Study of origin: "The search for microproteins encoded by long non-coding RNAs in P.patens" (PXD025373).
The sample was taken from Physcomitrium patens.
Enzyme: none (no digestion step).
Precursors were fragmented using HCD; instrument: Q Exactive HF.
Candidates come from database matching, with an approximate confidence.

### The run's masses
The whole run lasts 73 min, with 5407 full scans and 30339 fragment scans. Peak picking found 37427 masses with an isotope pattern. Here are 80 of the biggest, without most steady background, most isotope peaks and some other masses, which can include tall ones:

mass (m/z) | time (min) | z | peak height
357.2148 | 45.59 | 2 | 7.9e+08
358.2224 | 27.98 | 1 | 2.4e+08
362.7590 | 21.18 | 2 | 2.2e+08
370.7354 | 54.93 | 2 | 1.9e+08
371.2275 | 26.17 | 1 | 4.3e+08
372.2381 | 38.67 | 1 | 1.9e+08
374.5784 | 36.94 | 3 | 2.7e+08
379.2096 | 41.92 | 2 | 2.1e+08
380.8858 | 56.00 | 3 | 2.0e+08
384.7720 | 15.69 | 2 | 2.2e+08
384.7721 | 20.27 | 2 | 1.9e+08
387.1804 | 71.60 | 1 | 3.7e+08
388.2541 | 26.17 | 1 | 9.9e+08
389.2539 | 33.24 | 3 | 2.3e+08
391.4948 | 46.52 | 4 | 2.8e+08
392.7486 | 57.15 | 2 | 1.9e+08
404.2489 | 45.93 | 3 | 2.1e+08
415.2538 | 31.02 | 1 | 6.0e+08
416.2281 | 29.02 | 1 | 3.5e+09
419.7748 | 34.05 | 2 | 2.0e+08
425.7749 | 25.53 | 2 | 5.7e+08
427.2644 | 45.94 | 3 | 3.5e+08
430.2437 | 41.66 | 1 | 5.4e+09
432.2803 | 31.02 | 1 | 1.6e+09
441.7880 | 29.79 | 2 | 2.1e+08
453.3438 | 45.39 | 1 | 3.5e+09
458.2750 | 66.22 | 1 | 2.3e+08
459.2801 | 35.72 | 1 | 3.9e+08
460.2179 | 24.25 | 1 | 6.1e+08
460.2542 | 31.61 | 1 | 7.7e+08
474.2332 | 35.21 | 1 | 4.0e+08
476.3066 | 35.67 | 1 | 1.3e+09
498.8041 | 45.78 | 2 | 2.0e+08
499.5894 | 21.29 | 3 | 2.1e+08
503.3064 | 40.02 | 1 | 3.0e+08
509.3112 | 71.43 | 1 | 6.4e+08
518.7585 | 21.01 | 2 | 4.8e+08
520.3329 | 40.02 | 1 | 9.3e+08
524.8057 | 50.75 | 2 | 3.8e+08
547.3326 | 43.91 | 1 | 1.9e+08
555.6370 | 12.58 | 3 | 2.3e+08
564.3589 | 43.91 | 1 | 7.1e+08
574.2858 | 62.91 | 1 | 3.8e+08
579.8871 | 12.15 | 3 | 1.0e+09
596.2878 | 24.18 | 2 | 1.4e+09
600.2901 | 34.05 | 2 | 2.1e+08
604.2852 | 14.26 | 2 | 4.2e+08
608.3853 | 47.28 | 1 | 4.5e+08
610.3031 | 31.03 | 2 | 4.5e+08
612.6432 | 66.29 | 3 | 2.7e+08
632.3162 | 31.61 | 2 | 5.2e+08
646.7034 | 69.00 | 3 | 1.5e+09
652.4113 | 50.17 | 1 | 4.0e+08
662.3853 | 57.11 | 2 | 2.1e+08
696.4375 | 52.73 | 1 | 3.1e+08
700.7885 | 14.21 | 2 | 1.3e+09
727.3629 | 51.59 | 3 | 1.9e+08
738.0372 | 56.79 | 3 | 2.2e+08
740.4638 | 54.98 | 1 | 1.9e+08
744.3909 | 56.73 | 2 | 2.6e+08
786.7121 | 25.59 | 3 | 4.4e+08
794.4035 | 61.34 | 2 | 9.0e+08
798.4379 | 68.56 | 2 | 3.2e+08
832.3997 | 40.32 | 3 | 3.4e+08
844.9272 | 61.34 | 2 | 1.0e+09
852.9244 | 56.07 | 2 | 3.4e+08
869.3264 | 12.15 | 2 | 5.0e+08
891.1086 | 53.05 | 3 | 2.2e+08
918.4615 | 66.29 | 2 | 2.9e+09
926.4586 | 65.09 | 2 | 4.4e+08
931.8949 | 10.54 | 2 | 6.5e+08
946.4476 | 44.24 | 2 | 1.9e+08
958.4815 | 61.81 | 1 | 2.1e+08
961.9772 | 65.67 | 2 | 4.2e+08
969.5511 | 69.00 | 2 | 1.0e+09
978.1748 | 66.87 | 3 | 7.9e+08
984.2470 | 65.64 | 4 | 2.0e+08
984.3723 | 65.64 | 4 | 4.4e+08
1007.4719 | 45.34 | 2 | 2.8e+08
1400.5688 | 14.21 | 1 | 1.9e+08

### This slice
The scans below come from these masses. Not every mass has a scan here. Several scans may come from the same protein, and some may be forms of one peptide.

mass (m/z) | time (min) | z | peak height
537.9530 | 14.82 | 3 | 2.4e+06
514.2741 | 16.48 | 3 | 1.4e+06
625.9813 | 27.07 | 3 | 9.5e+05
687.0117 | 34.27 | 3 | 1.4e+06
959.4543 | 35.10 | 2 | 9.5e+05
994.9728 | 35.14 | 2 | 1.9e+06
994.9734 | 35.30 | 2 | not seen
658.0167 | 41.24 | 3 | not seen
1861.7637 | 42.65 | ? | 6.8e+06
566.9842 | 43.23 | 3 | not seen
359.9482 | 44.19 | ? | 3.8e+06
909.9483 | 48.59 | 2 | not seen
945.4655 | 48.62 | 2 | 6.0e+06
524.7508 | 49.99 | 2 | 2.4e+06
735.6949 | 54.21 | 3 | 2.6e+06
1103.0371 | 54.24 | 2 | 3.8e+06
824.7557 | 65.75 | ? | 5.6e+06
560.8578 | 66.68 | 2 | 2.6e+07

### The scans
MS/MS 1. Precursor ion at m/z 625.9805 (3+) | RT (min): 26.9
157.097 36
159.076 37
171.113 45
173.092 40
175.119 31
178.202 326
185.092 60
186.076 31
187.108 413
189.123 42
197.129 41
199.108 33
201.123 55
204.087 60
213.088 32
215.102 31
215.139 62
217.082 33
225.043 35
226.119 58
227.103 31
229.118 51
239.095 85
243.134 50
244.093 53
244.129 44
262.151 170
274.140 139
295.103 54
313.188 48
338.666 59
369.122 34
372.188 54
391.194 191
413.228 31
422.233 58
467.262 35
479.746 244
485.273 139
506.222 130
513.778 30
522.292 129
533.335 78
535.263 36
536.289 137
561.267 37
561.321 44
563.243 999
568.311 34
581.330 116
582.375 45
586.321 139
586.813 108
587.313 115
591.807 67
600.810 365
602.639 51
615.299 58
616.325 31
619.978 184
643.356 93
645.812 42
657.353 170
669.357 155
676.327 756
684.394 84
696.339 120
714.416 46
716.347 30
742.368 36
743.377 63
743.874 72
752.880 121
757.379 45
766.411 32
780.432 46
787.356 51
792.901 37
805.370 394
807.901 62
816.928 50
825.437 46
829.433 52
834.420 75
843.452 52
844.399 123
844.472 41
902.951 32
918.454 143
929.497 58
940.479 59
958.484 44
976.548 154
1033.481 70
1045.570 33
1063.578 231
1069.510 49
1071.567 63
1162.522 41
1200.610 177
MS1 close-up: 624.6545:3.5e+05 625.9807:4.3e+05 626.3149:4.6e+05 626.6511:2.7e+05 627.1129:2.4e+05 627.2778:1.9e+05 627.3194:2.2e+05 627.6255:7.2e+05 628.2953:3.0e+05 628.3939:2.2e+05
First choice: AGDKLTKEDLEIGDESR - 99%
From: ABC transporter domain-containing protein (LOC112293872, A0A2K1J8K2)
Interpreted peaks: y1 (175.119), y2 (262.151), y3 (391.194), y4 (506.222), y5 (563.243), y6 (676.327), y6++ (338.666), y7 (805.370), y8 (918.454), y9 (1033.481), y10 (1162.522), y11++ (645.812), y12++ (696.339), y13++ (752.880), y14++ (816.928), y16++ (902.951), b3 (244.093), b4 (372.188), b5 (485.273), b6 (586.321), b7 (714.416), b8 (843.452), b8++ (422.233), b9 (958.484), b9++ (479.746), b10 (1071.567), b10++ (536.289), b11 (1200.610), b11++ (600.810), b12++ (657.353), b14++ (743.377), b15++ (807.901), y7-H2O (787.356), y13-H2O++ (743.874), b5-H2O (467.262), b6-H2O (568.311), b8-H2O++ (413.228), b9-H2O (940.479), b11-H2O++ (591.807), parent-H2O+++ (619.978), int IG (171.113), int LT-H2O (197.129), int DL-CO (201.123), int LT (215.139), int ES (217.082), int DL (229.118), int LE (243.134), int DK (244.129)

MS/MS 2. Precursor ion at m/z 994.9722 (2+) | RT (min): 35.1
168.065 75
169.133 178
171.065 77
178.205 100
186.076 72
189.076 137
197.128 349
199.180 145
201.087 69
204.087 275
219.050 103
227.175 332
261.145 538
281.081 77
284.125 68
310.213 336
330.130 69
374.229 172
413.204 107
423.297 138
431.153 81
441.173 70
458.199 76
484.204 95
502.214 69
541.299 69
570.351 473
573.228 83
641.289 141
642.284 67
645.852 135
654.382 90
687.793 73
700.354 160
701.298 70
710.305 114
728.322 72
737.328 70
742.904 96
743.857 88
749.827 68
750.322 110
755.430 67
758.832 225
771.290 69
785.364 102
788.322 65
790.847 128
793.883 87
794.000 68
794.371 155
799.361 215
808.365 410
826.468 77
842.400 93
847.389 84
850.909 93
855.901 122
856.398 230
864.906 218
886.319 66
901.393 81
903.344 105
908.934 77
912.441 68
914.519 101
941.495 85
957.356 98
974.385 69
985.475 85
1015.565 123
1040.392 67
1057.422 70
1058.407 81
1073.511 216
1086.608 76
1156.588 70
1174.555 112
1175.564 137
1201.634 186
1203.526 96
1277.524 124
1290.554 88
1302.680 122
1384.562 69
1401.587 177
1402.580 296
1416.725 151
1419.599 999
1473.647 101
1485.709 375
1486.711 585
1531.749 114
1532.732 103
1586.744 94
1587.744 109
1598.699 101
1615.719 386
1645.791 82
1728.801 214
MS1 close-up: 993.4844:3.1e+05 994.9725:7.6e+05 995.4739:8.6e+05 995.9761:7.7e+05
First choice: AASNNDNTDATKSEPVILE - 99%
From: indole-3-glycerol-phosphate synthase (LOC112288009, A0A2K1K0H2)
Interpreted peaks: y2 (261.145), y3 (374.229), y5 (570.351), y8 (914.519), y9 (1015.565), y10 (1086.608), y11 (1201.634), y12 (1302.680), y13 (1416.725), y14 (1531.749), y15 (1645.791), b5 (458.199), b6 (573.228), b8 (788.322), b9 (903.344), b10 (974.385), b12 (1203.526), b13 (1290.554), b14 (1419.599), b14++ (710.305), b15++ (758.832), b16 (1615.719), b16++ (808.365), b17 (1728.801), b17++ (864.906), y13-NH3++ (700.354), b5-NH3 (441.173), b8-NH3 (771.290), b9-NH3 (886.319), b10-NH3 (957.356), b11-H2O (1057.422), b11-NH3 (1058.407), b14-H2O (1401.587), b14-NH3 (1402.580), b14-H2O++ (701.298), b15-H2O++ (749.827), b15-NH3++ (750.322), b16-NH3 (1598.699), b16-H2O++ (799.361), b17-H2O++ (855.901), b17-NH3++ (856.398), b18-H2O++ (912.441), int PV-CO (169.133), int PV (197.128), int IL-CO (199.180), int IL (227.175), int PVI (310.213), int SEPV (413.204), int PVIL (423.297), int SNND (431.153)

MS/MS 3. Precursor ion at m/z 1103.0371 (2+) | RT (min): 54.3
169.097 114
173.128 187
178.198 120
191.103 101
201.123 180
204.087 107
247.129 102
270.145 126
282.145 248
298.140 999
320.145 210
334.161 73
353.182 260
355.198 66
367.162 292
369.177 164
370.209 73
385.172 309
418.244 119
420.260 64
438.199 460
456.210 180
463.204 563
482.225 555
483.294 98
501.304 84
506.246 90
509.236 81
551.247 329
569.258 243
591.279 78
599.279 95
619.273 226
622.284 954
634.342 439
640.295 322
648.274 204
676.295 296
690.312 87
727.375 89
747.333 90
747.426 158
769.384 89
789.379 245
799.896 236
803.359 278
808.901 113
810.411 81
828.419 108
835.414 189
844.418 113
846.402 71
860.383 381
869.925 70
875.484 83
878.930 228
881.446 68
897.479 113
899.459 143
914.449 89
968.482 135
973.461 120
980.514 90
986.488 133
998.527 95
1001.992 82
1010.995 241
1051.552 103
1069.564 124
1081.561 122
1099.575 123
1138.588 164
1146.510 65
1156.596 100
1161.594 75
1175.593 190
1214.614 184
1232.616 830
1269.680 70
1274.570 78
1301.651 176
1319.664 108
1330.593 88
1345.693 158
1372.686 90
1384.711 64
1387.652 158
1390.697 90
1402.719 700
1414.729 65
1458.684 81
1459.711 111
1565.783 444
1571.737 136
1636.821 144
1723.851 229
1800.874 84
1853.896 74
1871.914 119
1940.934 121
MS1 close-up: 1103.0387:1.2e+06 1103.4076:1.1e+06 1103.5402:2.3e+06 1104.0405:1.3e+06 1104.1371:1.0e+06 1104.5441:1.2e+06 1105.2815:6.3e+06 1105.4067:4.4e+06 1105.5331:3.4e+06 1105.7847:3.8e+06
First choice: [Acetyl]-AAPAESAYGLGGNEQLKTASID - 99%
From: Uncharacterized protein (PHYPA_024341, A0A2K1IZ15)
Interpreted peaks: y2 (247.129), y3 (334.161), y5 (506.246), y6 (634.342), y7 (747.426), y8 (875.484), y11 (1175.593), y12 (1232.616), y13 (1345.693), y14 (1402.719), y15 (1565.783), y16 (1636.821), y17 (1723.851), y20++ (1010.995), b3 (282.145), b4 (353.182), b5 (482.225), b6 (569.258), b7 (640.295), b8 (803.359), b9 (860.383), b10 (973.461), b14 (1330.593), b16 (1571.737), b18 (1800.874), b19 (1871.914), y12-H2O (1214.614), y14-H2O (1384.711), y20-H2O++ (1001.992), b6-H2O (551.247), b7-H2O (622.284), b19-H2O (1853.896), b20-H2O (1940.934), int AP (169.097), int SI-CO (173.128), int SI (201.123), int PAE (298.140), int APAE (369.177), int PAES (385.172), int PAESA (456.210), int PAESAY (619.273)

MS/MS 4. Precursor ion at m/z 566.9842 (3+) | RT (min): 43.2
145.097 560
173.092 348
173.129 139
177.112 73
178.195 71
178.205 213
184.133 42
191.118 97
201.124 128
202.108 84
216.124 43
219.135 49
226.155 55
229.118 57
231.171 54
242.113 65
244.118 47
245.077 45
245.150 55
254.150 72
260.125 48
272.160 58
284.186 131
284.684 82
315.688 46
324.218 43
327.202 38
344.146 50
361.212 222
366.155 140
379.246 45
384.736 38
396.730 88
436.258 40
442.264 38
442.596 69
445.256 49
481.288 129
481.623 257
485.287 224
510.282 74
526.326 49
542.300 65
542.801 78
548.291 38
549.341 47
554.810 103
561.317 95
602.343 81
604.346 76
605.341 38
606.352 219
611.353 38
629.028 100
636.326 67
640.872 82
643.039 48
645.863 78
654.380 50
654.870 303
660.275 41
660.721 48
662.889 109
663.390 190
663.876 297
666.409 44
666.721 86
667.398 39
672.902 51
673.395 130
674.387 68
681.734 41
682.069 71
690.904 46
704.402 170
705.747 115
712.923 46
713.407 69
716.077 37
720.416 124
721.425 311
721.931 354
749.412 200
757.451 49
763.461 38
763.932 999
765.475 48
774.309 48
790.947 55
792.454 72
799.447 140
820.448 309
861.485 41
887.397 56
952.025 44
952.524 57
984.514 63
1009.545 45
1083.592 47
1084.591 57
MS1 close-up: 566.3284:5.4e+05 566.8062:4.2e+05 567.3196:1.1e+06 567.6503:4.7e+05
First choice: TASIDEVVRQGPKVVT - 90%
From: Uncharacterized protein (PHYPA_024341, A0A2K1IZ15)
Interpreted peaks: y2 (219.135), y12++ (663.876), y13++ (720.416), y14++ (763.932), y15++ (799.447), b2 (173.092), b3 (260.125), y2-H2O (201.124), y5-NH3 (526.326), y12-H2O++ (654.870), y15-NH3++ (790.947), b3-H2O (242.113), a2 (145.097), parent-NH3+++ (561.317), int ASI-H2O (254.150), int ASI (272.160), int DEV (344.146)

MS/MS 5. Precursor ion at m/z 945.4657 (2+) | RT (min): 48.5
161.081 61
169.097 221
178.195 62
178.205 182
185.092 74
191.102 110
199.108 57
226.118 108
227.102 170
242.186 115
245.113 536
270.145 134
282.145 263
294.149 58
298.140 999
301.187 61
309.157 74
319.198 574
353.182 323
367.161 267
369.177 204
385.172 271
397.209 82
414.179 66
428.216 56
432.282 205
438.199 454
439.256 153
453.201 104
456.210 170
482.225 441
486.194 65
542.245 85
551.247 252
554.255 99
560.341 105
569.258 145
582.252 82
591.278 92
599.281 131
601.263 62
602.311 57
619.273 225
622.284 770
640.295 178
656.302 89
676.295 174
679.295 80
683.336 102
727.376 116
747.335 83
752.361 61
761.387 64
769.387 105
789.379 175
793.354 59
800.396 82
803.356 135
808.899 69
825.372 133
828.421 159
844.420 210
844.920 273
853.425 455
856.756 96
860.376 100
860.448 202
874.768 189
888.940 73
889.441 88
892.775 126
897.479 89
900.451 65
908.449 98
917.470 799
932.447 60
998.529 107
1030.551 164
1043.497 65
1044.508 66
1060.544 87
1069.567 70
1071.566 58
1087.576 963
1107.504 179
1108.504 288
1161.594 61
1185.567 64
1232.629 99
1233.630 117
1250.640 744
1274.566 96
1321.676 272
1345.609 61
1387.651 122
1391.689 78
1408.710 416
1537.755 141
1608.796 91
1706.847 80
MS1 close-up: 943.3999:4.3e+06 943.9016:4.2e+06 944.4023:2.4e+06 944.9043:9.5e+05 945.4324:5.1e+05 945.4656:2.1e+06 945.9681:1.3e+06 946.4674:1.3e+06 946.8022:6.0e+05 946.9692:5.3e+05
Against scan 3, this peptide measures about 315.14 Da lighter. The peaks in common include that scan's b3, b4, b5, b6, b7, b8 and b9. Shifted by that mass: that scan's y5 to 191.102 (y2 here), y6 to 319.198 (y3 here), y7 to 432.282 (y4 here), y8 to 560.341 (y5 here), y11 to 860.448 (y8 here).
First choice: [Acetyl]-AAPAESAYGLGGNEQLKTA - 99%
From: Uncharacterized protein (PHYPA_024341, A0A2K1IZ15)
Interpreted peaks: y2 (191.102), y3 (319.198), y4 (432.282), y5 (560.341), y8 (860.448), y9 (917.470), y10 (1030.551), y11 (1087.576), y12 (1250.640), y13 (1321.676), y14 (1408.710), y15 (1537.755), y16 (1608.796), y17++ (853.425), y18++ (888.940), b2 (185.092), b3 (282.145), b4 (353.182), b5 (482.225), b6 (569.258), b7 (640.295), b8 (803.356), b9 (860.376), y3-H2O (301.187), y9-NH3 (900.451), y11-H2O (1069.567), y12-H2O (1232.629), y14-NH3 (1391.689), y17-H2O++ (844.420), b6-H2O (551.247), b7-H2O (622.284), int AP (169.097), int LK (242.186), int PAE (298.140), int APAE (369.177), int PAES (385.172), int PAESA (456.210), int PAESAY (619.273), y17-H2O++ 13C (844.920), y18++ 13C (889.441), y12-H2O 13C (1233.630)

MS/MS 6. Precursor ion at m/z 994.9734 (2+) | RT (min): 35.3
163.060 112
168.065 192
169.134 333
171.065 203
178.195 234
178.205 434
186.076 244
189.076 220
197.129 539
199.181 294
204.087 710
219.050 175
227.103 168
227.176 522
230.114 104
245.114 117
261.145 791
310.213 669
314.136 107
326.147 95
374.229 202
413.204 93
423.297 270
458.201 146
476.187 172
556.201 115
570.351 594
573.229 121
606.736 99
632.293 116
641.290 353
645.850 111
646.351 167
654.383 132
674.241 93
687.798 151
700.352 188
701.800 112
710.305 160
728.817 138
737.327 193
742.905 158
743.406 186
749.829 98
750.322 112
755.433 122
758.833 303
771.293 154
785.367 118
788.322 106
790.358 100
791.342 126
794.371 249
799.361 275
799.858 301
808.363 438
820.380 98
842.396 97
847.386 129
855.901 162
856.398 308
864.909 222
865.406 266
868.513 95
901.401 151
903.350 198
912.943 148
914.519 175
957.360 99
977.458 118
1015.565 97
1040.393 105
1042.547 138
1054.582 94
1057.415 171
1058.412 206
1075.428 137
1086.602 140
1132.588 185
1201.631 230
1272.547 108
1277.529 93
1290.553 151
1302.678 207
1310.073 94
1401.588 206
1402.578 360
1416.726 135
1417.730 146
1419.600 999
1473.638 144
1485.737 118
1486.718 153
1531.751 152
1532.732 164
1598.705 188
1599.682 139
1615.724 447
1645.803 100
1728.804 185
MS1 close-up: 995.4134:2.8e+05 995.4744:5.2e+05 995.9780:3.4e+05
The same precursor as scan 2 and at about the same time. The peaks in common include that scan's y8, y9, y10, y11, y12, y13, y14 and y15.
First choice: AASNNDNTDATKSEPVILE - 99%
From: indole-3-glycerol-phosphate synthase (LOC112288009, A0A2K1K0H2)
Interpreted peaks: y2 (261.145), y3 (374.229), y5 (570.351), y8 (914.519), y9 (1015.565), y10 (1086.602), y11 (1201.631), y12 (1302.678), y13 (1416.726), y14 (1531.751), y15 (1645.803), b3 (230.114), b5 (458.201), b6 (573.229), b8 (788.322), b9 (903.350), b11 (1075.428), b13 (1290.553), b14 (1419.600), b14++ (710.305), b15++ (758.833), b16 (1615.724), b16++ (808.363), b17 (1728.804), b17++ (864.909), y13-NH3++ (700.352), b4-H2O (326.147), b6-NH3 (556.201), b8-NH3 (771.293), b10-NH3 (957.360), b11-H2O (1057.415), b11-NH3 (1058.412), b13-H2O (1272.547), b14-H2O (1401.588), b14-NH3 (1402.578), b14-NH3++ (701.800), b15-H2O++ (749.829), b15-NH3++ (750.322), b16-NH3 (1598.705), b16-H2O++ (799.361), b16-NH3++ (799.858), b17-H2O++ (855.901), b17-NH3++ (856.398), b18-NH3++ (912.943), int PV-CO (169.134), int PV (197.129), int IL-CO (199.181), int EP (227.103), int IL (227.176), int PVI (310.213), int SEP (314.136), int SEPV (413.204), int PVIL (423.297), b17++ 13C (865.406), y13 13C (1417.730)

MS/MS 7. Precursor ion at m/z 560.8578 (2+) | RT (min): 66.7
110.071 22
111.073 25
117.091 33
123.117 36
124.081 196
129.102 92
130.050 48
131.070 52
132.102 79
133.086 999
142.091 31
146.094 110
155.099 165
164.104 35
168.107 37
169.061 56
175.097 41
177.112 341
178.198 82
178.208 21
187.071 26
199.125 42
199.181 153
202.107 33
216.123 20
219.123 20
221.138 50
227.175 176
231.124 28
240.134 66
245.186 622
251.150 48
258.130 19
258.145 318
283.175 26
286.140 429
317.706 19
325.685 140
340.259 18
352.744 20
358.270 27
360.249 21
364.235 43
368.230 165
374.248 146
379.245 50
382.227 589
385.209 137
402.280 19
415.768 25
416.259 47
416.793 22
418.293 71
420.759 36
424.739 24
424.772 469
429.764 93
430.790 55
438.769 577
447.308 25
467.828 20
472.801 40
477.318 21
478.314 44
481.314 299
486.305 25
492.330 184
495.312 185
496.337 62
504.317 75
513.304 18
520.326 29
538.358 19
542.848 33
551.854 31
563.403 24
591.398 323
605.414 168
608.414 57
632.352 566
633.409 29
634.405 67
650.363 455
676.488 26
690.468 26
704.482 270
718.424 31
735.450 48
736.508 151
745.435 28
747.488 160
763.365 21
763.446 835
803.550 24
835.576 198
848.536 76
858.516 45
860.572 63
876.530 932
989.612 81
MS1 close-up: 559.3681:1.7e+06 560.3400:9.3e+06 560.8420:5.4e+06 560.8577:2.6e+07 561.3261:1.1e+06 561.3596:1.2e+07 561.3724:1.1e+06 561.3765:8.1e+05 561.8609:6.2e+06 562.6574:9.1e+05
First choice: VIKDGHIILL - 85% or something else - 15%
Interpreted peaks: y1 (132.102), y2 (245.186), y3 (358.270), y5 (608.414), b5 (513.304), b6 (650.363), b6++ (325.685), b7 (763.446), b7++ (382.227), b8 (876.530), b8++ (438.769), b9 (989.612), b9++ (495.312), y2-H2O (227.175), y3-H2O (340.259), b6-H2O (632.352), b7-H2O (745.435), b8-H2O (858.516), b8-H2O++ (429.764), b9-H2O++ (486.305), a7 (735.450), a8 (848.536), parent-H2O++ (551.854), int HI (251.150), int HII (364.235), int HIIL (477.318), H immonium (110.071)

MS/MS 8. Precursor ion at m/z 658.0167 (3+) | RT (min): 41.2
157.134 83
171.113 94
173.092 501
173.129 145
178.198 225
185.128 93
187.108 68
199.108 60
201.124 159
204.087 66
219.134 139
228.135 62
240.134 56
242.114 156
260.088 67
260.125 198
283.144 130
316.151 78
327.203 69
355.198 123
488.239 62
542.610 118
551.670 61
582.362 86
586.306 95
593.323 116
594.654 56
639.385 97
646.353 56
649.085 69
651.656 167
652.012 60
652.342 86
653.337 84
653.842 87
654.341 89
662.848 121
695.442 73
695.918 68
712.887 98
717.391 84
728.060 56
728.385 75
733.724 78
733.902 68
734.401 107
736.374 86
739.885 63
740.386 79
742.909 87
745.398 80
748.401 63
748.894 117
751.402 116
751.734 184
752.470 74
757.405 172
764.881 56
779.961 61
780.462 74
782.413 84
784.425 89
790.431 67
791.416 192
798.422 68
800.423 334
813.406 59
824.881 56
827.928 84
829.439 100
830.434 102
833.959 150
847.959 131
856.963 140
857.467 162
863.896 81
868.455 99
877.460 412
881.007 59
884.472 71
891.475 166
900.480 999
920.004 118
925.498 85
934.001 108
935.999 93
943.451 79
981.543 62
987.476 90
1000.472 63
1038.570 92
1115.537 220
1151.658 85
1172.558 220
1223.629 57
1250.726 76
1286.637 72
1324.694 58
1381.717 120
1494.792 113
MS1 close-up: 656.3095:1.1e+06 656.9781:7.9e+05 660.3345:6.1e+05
First choice: TASIDEVDRQGPKVVTGLS - 99%
From: a variant or close relative of Uncharacterized protein (PHYPA_024341, A0A2K1IZ15)
Interpreted peaks: y2 (219.134), y14++ (742.909), y15++ (800.423), y16++ (856.963), y17++ (900.480), y18++ (935.999), b2 (173.092), b3 (260.125), b5 (488.239), b9 (987.476), b10 (1115.537), b11 (1172.558), b14++ (748.894), b15++ (798.422), b17++ (877.460), b18++ (934.001), y2-H2O (201.124), y14-H2O++ (733.902), y14-NH3++ (734.401), y15-H2O++ (791.416), y16-H2O++ (847.959), y17-H2O++ (891.475), b3-H2O (242.114), b4-H2O (355.198), b14-H2O++ (739.885), b17-H2O++ (868.455), parent-H2O+++ (652.012), parent-NH3+++ (652.342), int GL (171.113), int SID (316.151), int PKVVTG (582.362), b14-H2O++ 13C (740.386), y16++ 13C (857.467)

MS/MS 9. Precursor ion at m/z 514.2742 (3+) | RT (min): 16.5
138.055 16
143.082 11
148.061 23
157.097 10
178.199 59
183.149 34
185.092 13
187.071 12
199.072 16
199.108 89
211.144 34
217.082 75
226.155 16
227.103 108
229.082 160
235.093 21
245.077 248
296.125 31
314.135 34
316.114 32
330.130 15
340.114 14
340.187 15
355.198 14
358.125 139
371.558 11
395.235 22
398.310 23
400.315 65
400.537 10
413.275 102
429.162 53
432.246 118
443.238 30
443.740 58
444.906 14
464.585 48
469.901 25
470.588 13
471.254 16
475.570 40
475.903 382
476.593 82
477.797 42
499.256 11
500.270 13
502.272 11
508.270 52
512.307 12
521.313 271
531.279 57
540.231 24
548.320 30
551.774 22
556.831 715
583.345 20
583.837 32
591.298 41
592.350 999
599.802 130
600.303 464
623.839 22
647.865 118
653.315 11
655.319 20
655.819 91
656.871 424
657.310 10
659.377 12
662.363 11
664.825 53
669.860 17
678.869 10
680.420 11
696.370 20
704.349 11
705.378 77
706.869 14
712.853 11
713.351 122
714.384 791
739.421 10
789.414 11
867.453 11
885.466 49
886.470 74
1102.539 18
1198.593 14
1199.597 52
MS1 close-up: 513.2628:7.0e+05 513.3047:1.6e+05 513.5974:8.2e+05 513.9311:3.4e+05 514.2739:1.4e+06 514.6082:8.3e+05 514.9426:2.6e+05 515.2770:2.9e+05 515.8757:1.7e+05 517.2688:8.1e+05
First choice: [Acetyl]-ADEAASEKPRRVVA - 99%
From: Cupin type-2 domain-containing protein (LOC112283078, A0A7I4E2A3)
Interpreted peaks: y7++ (413.275), y8++ (477.797), y9++ (521.313), y10++ (556.831), y11++ (592.350), y11+++ (395.235), y12++ (656.871), y13++ (714.384), y13+++ (476.593), b2 (229.082), b3 (358.125), b4 (429.162), y6-NH3 (680.420), y9-H2O++ (512.307), y10-NH3++ (548.320), y11-H2O++ (583.345), y11-NH3++ (583.837), y12-H2O++ (647.865), y13-H2O++ (705.378), b3-H2O (340.114), a3 (330.130), parent-H2O+++ (508.270), int AA (143.082), int SE-H2O (199.072), int SE (217.082), int KP (226.155), int DE (245.077), int DEA (316.114), int EKP (355.198)
Likely co-fragmented peptide: LPEPSEPEKPKASE (3+), giving y1 (148.061), b2 (211.144), y2 (235.093), b3 (340.187), y5 (531.279), b6 (653.315), y6 (659.377), y8 (885.466), y11 (1198.593)

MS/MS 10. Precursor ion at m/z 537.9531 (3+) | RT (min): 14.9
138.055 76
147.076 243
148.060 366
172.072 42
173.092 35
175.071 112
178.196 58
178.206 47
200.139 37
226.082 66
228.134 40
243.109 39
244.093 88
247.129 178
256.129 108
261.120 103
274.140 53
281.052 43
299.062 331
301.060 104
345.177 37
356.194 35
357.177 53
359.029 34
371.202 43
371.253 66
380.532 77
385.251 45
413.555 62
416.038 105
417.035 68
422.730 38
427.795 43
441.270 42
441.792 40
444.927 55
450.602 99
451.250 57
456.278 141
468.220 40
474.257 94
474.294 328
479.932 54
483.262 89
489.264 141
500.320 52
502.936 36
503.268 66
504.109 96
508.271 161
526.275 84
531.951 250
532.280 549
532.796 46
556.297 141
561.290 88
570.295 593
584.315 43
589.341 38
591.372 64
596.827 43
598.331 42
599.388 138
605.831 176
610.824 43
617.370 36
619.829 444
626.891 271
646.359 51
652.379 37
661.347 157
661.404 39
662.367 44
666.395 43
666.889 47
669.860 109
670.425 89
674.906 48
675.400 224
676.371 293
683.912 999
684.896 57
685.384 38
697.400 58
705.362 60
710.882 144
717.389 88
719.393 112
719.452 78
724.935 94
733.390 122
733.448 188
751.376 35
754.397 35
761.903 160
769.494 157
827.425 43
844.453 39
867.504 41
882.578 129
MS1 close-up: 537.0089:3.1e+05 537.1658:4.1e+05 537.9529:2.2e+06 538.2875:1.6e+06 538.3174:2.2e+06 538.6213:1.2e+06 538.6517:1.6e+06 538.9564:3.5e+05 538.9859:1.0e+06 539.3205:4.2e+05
First choice: SSVAKKGADASHVLNGA - 99%
From: Uncharacterized protein (PHYPA_024341, A0A2K1IZ15)
Interpreted peaks: y2 (147.076), y3 (261.120), y14++ (669.860), y15++ (719.393), y15+++ (479.932), b2 (175.071), b3 (274.140), b4 (345.177), b9 (844.453), b9++ (422.730), b12++ (570.295), b13++ (619.829), b14++ (676.371), b15++ (733.390), b16++ (761.903), y3-H2O (243.109), y3-NH3 (244.093), y4-H2O (356.194), y4-NH3 (357.177), y8-NH3 (751.376), y14-NH3++ (661.347), y15-NH3++ (710.882), y16-NH3++ (754.397), b3-H2O (256.129), b5-H2O++ (228.134), b9-NH3 (827.425), b12-H2O++ (561.290), b13-H2O++ (610.824), parent-H2O+++ (531.951), parent-NH3+++ (532.280)
Likely co-fragmented peptide: ATKKAVAVLKGNANVE (3+), giving y1 (148.060), b2 (173.092), y2 (247.129), b5 (500.320), b6 (599.388), b7 (670.425), b8 (769.494), b9 (882.578)

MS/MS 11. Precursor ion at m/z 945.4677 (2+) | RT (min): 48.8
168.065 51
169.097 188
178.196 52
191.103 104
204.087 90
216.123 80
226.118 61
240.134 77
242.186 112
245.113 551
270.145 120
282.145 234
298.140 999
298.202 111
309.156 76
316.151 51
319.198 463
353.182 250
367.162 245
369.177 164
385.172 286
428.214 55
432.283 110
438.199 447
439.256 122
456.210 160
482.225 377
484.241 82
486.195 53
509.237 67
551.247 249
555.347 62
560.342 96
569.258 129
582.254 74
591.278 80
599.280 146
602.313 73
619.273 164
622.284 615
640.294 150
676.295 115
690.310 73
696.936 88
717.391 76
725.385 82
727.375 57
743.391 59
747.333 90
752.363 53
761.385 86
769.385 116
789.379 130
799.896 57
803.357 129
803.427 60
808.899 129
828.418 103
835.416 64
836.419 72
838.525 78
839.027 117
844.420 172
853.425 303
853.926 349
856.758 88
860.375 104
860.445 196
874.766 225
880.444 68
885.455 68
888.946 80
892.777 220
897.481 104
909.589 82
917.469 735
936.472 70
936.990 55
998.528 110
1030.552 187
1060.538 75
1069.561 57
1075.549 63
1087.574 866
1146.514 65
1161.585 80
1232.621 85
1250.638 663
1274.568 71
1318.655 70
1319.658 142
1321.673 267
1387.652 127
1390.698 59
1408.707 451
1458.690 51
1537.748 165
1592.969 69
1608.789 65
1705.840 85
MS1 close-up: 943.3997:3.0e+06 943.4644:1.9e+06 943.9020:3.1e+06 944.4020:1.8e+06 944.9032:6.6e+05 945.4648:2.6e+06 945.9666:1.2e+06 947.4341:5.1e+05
The same precursor as scan 5 and at about the same time. Shared peaks include scan 5's y11, y12, y13, y14, y15, y16, y17++ and y18++.
First choice: [Acetyl]-AAPAESAYGLGGNEQLKTA - 99%
From: Uncharacterized protein (PHYPA_024341, A0A2K1IZ15)
Interpreted peaks: y2 (191.103), y3 (319.198), y4 (432.283), y5 (560.342), y7 (803.427), y8 (860.445), y9 (917.469), y10 (1030.552), y11 (1087.574), y12 (1250.638), y13 (1321.673), y14 (1408.707), y15 (1537.748), y15++ (769.385), y16 (1608.789), y17 (1705.840), y17++ (853.425), y18++ (888.946), b3 (282.145), b4 (353.182), b5 (482.225), b6 (569.258), b7 (640.294), b8 (803.357), b9 (860.375), y11-H2O (1069.561), y12-H2O (1232.621), y14-H2O (1390.698), y17-H2O++ (844.420), b6-H2O (551.247), b7-H2O (622.284), int AP (169.097), int APA (240.134), int LK (242.186), int PAE (298.140), int APAE (369.177), int PAES (385.172), int PAESA (456.210), int PAESAY (619.273), y17++ 13C (853.926)

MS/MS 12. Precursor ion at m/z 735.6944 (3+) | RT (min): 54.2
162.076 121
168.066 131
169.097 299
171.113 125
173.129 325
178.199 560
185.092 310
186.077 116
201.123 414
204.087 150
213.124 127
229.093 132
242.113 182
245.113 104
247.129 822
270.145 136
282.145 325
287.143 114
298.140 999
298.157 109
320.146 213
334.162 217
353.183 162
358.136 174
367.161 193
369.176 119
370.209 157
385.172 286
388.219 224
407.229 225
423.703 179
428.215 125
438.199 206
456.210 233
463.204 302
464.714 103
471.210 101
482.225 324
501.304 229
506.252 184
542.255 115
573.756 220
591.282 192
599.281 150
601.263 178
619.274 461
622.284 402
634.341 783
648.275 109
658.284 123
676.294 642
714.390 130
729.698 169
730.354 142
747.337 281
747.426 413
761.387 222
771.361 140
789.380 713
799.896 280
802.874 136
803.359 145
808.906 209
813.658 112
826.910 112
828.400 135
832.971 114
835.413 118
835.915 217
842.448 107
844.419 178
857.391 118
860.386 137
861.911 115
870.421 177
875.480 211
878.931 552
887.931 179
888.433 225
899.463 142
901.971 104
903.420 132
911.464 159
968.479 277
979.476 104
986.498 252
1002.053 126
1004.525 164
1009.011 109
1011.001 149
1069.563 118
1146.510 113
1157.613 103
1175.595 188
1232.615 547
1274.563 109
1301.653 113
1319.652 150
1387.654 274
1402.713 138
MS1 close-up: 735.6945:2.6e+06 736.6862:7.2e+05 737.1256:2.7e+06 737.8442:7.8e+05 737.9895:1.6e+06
The same neutral mass as scan 3, at another charge and at about the same time. Shared peaks include scan 3's y5, y6, y7, y8, y11, y12, y14 and y20++.
First choice: [Acetyl]-AAPAESAYGLGGNEQLKTASID - 99%
From: Uncharacterized protein (PHYPA_024341, A0A2K1IZ15)
Interpreted peaks: y2 (247.129), y3 (334.162), y5 (506.252), y6 (634.341), y7 (747.426), y8 (875.480), y9 (1004.525), y11 (1175.595), y12 (1232.615), y14 (1402.713), y20++ (1011.001), b2 (185.092), b3 (282.145), b4 (353.183), b5 (482.225), b8 (803.359), b9 (860.386), b7-H2O (622.284), parent-H2O+++ (729.698), int GGN (229.093), int PAE (298.140), int GGNE (358.136), int APAE (369.176), int PAES (385.172), int KTAS (388.219), int PAESA (456.210), int PAESAY (619.274)

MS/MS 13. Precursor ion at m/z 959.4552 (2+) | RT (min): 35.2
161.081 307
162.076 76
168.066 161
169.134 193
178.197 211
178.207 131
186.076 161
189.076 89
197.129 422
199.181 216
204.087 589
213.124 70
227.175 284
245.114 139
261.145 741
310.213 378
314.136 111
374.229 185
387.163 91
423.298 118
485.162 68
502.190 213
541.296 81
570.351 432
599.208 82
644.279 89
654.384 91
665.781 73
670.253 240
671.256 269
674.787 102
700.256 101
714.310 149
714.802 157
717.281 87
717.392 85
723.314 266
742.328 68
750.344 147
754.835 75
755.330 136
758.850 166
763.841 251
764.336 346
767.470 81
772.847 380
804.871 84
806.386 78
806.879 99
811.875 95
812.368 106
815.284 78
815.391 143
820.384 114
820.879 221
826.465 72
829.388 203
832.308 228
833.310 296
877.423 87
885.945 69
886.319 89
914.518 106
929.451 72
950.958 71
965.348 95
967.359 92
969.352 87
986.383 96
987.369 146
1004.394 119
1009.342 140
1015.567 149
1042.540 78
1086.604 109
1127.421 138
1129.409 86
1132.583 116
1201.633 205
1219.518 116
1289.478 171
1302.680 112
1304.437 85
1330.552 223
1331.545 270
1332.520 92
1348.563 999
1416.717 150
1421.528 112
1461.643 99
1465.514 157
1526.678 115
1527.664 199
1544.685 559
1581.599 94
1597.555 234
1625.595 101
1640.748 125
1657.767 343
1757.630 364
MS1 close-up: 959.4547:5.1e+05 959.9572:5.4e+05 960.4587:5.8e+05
Relative to scan 2, this peptide measures about 71.03 Da lighter. The peaks in common include scan 2's y3, y5, y8, y9, y10, y11, y12 and y13. Shifted by that mass: scan 2's b5 to 387.163 (b4 here), b6 to 502.190 (b5 here), b8 to 717.281 (b7 here), b9 to 832.308 (b8 here), b13 to 1219.518 (b12 here).
First choice: ASNNDNTDATKSEPVILE - 99%
From: indole-3-glycerol-phosphate synthase (LOC112288009, A0A2K1K0H2)
Interpreted peaks: y2 (261.145), y3 (374.229), y5 (570.351), y8 (914.518), y9 (1015.567), y10 (1086.604), y11 (1201.633), y12 (1302.680), y13 (1416.717), b4 (387.163), b5 (502.190), b7 (717.281), b8 (832.308), b10 (1004.394), b12 (1219.518), b13 (1348.563), b13++ (674.787), b14++ (723.314), b15 (1544.685), b15++ (772.847), b16 (1657.767), b16++ (829.388), b5-NH3 (485.162), b6-NH3 (599.208), b7-NH3 (700.256), b8-NH3 (815.284), b9-NH3 (886.319), b10-H2O (986.383), b10-NH3 (987.369), b13-H2O (1330.552), b13-NH3 (1331.545), b13-H2O++ (665.781), b14-H2O++ (714.310), b14-NH3++ (714.802), b15-H2O (1526.678), b15-NH3 (1527.664), b15-H2O++ (763.841), b15-NH3++ (764.336), b16-NH3 (1640.748), b16-H2O++ (820.384), b16-NH3++ (820.879), b17-NH3++ (877.423), int PV-CO (169.134), int PV (197.129), int IL-CO (199.181), int IL (227.175), int PVI (310.213), int SEP (314.136), int PVIL (423.298)

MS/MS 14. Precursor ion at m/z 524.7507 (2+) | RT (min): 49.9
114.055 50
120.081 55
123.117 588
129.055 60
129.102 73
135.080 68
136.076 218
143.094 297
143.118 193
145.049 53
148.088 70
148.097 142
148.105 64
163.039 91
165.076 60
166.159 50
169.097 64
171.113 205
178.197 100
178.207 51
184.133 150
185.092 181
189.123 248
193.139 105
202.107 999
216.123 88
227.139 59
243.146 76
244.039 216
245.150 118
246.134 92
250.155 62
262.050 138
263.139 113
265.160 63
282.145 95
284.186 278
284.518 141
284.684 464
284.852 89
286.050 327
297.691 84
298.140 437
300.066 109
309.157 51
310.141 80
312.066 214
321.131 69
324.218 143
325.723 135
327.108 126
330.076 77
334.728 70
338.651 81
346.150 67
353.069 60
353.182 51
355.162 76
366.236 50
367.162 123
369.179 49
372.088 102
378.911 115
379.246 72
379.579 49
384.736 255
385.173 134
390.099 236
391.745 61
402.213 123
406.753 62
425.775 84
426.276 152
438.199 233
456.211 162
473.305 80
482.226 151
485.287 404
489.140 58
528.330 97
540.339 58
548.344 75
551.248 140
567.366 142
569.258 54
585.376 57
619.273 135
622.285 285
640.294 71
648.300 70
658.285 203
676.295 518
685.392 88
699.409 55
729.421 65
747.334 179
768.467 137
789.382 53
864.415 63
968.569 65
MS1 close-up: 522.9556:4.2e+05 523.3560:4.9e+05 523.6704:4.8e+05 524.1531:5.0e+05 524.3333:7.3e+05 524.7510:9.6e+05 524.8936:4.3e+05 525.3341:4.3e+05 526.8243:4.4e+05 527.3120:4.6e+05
Compared with scan 5, the neutral mass is about 841.43 Da lighter. Recurring here: scan 5's b2, b3, b4, b5, b6 and b7. Shifted by that mass: that scan's y10 to 189.123 (y2 here).
First choice: [Acetyl]-AAPAESAYGLG - 90%
From: Uncharacterized protein (PHYPA_024341, A0A2K1IZ15)
Interpreted peaks: y2 (189.123), y9 (864.415), b1 (114.055), b2 (185.092), b3 (282.145), b4 (353.182), b5 (482.226), b6 (569.258), b7 (640.294), y2-H2O (171.113), b6-H2O (551.248), b7-H2O (622.285), Y immonium (136.076)

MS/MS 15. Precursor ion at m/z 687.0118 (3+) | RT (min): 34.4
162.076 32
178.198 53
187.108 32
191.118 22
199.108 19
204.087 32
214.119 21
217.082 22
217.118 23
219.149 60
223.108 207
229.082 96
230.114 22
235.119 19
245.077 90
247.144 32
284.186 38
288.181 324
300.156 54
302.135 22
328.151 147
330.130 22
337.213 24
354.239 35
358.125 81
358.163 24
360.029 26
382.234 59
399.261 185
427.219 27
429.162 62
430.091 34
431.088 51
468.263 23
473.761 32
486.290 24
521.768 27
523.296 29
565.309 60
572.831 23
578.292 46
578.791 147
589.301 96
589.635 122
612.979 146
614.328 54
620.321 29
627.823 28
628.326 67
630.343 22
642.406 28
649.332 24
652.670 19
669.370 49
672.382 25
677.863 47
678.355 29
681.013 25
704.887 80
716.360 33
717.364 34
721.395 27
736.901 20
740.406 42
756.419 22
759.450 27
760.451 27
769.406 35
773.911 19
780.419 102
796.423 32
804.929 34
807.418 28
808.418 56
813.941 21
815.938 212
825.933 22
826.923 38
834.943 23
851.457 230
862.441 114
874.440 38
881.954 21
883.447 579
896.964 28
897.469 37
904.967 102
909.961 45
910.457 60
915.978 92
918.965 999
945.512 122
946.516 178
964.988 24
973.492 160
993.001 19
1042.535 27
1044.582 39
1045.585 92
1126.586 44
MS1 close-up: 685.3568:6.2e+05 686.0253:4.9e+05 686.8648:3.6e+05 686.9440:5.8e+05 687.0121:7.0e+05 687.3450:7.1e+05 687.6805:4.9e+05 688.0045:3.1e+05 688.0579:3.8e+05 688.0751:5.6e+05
Against scan 9, this peptide measures about 518.21 Da heavier. Shared peaks include that scan's b2, b3 and b4. Moved by the same mass, divided by the ion's charge: scan 9's y7++ to 672.382 (y13++ here), y8++ to 736.901 (y14++ here), y9++ to 780.419 (y15++ here), y10++ to 815.938 (y16++ here), y11++ to 851.457 (y17++ here).
First choice: [Acetyl]-ADEAASEKPRRVVAGADAFG - 99%
From: Cupin type-2 domain-containing protein (LOC112283078, A0A7I4E2A3)
Interpreted peaks: y2 (223.108), y13++ (672.382), y14++ (736.901), y15++ (780.419), y16++ (815.938), y17++ (851.457), y18++ (915.978), y19++ (973.492), y19+++ (649.332), b2 (229.082), b3 (358.125), b4 (429.162), b16++ (825.933), b17++ (883.447), b18++ (918.965), y16-NH3++ (807.418), b17-H2O++ (874.440), b18-H2O++ (909.961), b18-NH3++ (910.457), a3 (330.130), parent-H2O+++ (681.013), int SE (217.082), int AAS (230.114), int DE (245.077)

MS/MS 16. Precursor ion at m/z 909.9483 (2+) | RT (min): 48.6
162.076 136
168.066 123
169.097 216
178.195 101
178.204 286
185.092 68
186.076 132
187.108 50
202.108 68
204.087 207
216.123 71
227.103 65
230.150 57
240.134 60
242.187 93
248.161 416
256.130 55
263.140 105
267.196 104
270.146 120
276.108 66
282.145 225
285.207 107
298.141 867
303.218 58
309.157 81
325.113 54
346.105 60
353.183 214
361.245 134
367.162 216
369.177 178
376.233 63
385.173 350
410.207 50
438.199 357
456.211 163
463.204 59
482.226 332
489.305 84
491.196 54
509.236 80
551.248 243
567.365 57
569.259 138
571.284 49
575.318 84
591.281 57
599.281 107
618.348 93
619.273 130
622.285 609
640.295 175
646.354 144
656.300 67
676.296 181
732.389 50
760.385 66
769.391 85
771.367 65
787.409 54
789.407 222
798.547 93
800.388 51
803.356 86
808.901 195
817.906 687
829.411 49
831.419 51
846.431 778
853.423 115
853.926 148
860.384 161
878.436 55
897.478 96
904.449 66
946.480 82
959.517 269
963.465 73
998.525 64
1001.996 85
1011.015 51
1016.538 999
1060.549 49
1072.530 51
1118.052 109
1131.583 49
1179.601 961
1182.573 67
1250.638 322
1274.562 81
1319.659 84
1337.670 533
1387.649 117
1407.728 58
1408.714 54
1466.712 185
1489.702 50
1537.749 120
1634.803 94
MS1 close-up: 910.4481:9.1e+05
Against scan 5, the neutral mass is about 71.03 Da lighter. Recurring here: that scan's b2, b3, b4, b5, b6, b7, b8 and b9. Moved by the same mass: that scan's y3 to 248.161 (y2 here), y4 to 361.245 (y3 here), y5 to 489.305 (y4 here), y8 to 789.407 (y7 here), y9 to 846.431 (y8 here).
First choice: [Acetyl]-AAPAESAYGLGGNEQLKT - 99%
From: Uncharacterized protein (PHYPA_024341, A0A2K1IZ15)
Interpreted peaks: y2 (248.161), y3 (361.245), y4 (489.305), y5 (618.348), y6 (732.389), y7 (789.407), y8 (846.431), y9 (959.517), y10 (1016.538), y11 (1179.601), y12 (1250.638), y13 (1337.670), y14 (1466.712), y15 (1537.749), y16 (1634.803), y16++ (817.906), y17++ (853.423), b2 (185.092), b3 (282.145), b4 (353.183), b5 (482.226), b6 (569.259), b7 (640.295), b8 (803.356), b9 (860.384), y2-H2O (230.150), y8-NH3 (829.411), y10-H2O (998.525), y13-H2O (1319.659), y16-H2O++ (808.901), b6-H2O (551.248), b7-H2O (622.285), int AP (169.097), int APA (240.134), int LK (242.187), int PAE (298.141), int APAE (369.177), int PAES (385.173), int PAESA (456.211), int PAESAY (619.273), y17++ 13C (853.926)

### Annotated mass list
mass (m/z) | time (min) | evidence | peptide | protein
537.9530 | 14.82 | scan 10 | SSVAKKGADASHVLNGA | Uncharacterized protein (A0A2K1IZ15)
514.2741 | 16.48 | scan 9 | [Acetyl]-ADEAASEKPRRVVA | Cupin type-2 domain-containing protein (A0A7I4E2A3)
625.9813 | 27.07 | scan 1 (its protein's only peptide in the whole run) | AGDKLTKEDLEIGDESR | ABC transporter domain-containing protein (A0A2K1J8K2) (rests on one peptide)
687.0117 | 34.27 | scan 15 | [Acetyl]-ADEAASEKPRRVVAGADAFG | Cupin type-2 domain-containing protein (A0A7I4E2A3)
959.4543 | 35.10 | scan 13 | ASNNDNTDATKSEPVILE | indole-3-glycerol-phosphate synthase (A0A2K1K0H2)
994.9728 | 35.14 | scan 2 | AASNNDNTDATKSEPVILE | indole-3-glycerol-phosphate synthase (A0A2K1K0H2)
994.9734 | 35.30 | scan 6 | AASNNDNTDATKSEPVILE | indole-3-glycerol-phosphate synthase (A0A2K1K0H2)
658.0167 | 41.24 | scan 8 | TASIDEVDRQGPKVVTGLS | a variant or close relative of Uncharacterized protein (A0A2K1IZ15)
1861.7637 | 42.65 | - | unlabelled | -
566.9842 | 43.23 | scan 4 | TASIDEVVRQGPKVVT | Uncharacterized protein (A0A2K1IZ15)
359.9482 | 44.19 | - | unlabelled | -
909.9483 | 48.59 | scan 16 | [Acetyl]-AAPAESAYGLGGNEQLKT | Uncharacterized protein (A0A2K1IZ15)
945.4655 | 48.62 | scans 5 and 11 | [Acetyl]-AAPAESAYGLGGNEQLKTA | Uncharacterized protein (A0A2K1IZ15)
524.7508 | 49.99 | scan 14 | [Acetyl]-AAPAESAYGLG | Uncharacterized protein (A0A2K1IZ15)
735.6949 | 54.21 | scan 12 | [Acetyl]-AAPAESAYGLGGNEQLKTASID | Uncharacterized protein (A0A2K1IZ15)
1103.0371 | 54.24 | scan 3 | [Acetyl]-AAPAESAYGLGGNEQLKTASID | Uncharacterized protein (A0A2K1IZ15)
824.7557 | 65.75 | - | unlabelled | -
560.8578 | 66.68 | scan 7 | VIKDGHIILL | -

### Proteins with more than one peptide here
- Scans 2, 6 and 13: 2 peptides of indole-3-glycerol-phosphate synthase (LOC112288009, A0A2K1K0H2). These scans cover residues 71-89 of its 432 residues.
- Scans 3, 4, 5, 8, 10, 11, 12, 14 and 16: 7 peptides of Uncharacterized protein (PHYPA_024341, A0A2K1IZ15) or of its close relatives.
- Scans 9 and 15: 2 peptides of Cupin type-2 domain-containing protein (LOC112283078, A0A7I4E2A3). These scans cover residues 2-21 of its 426 residues.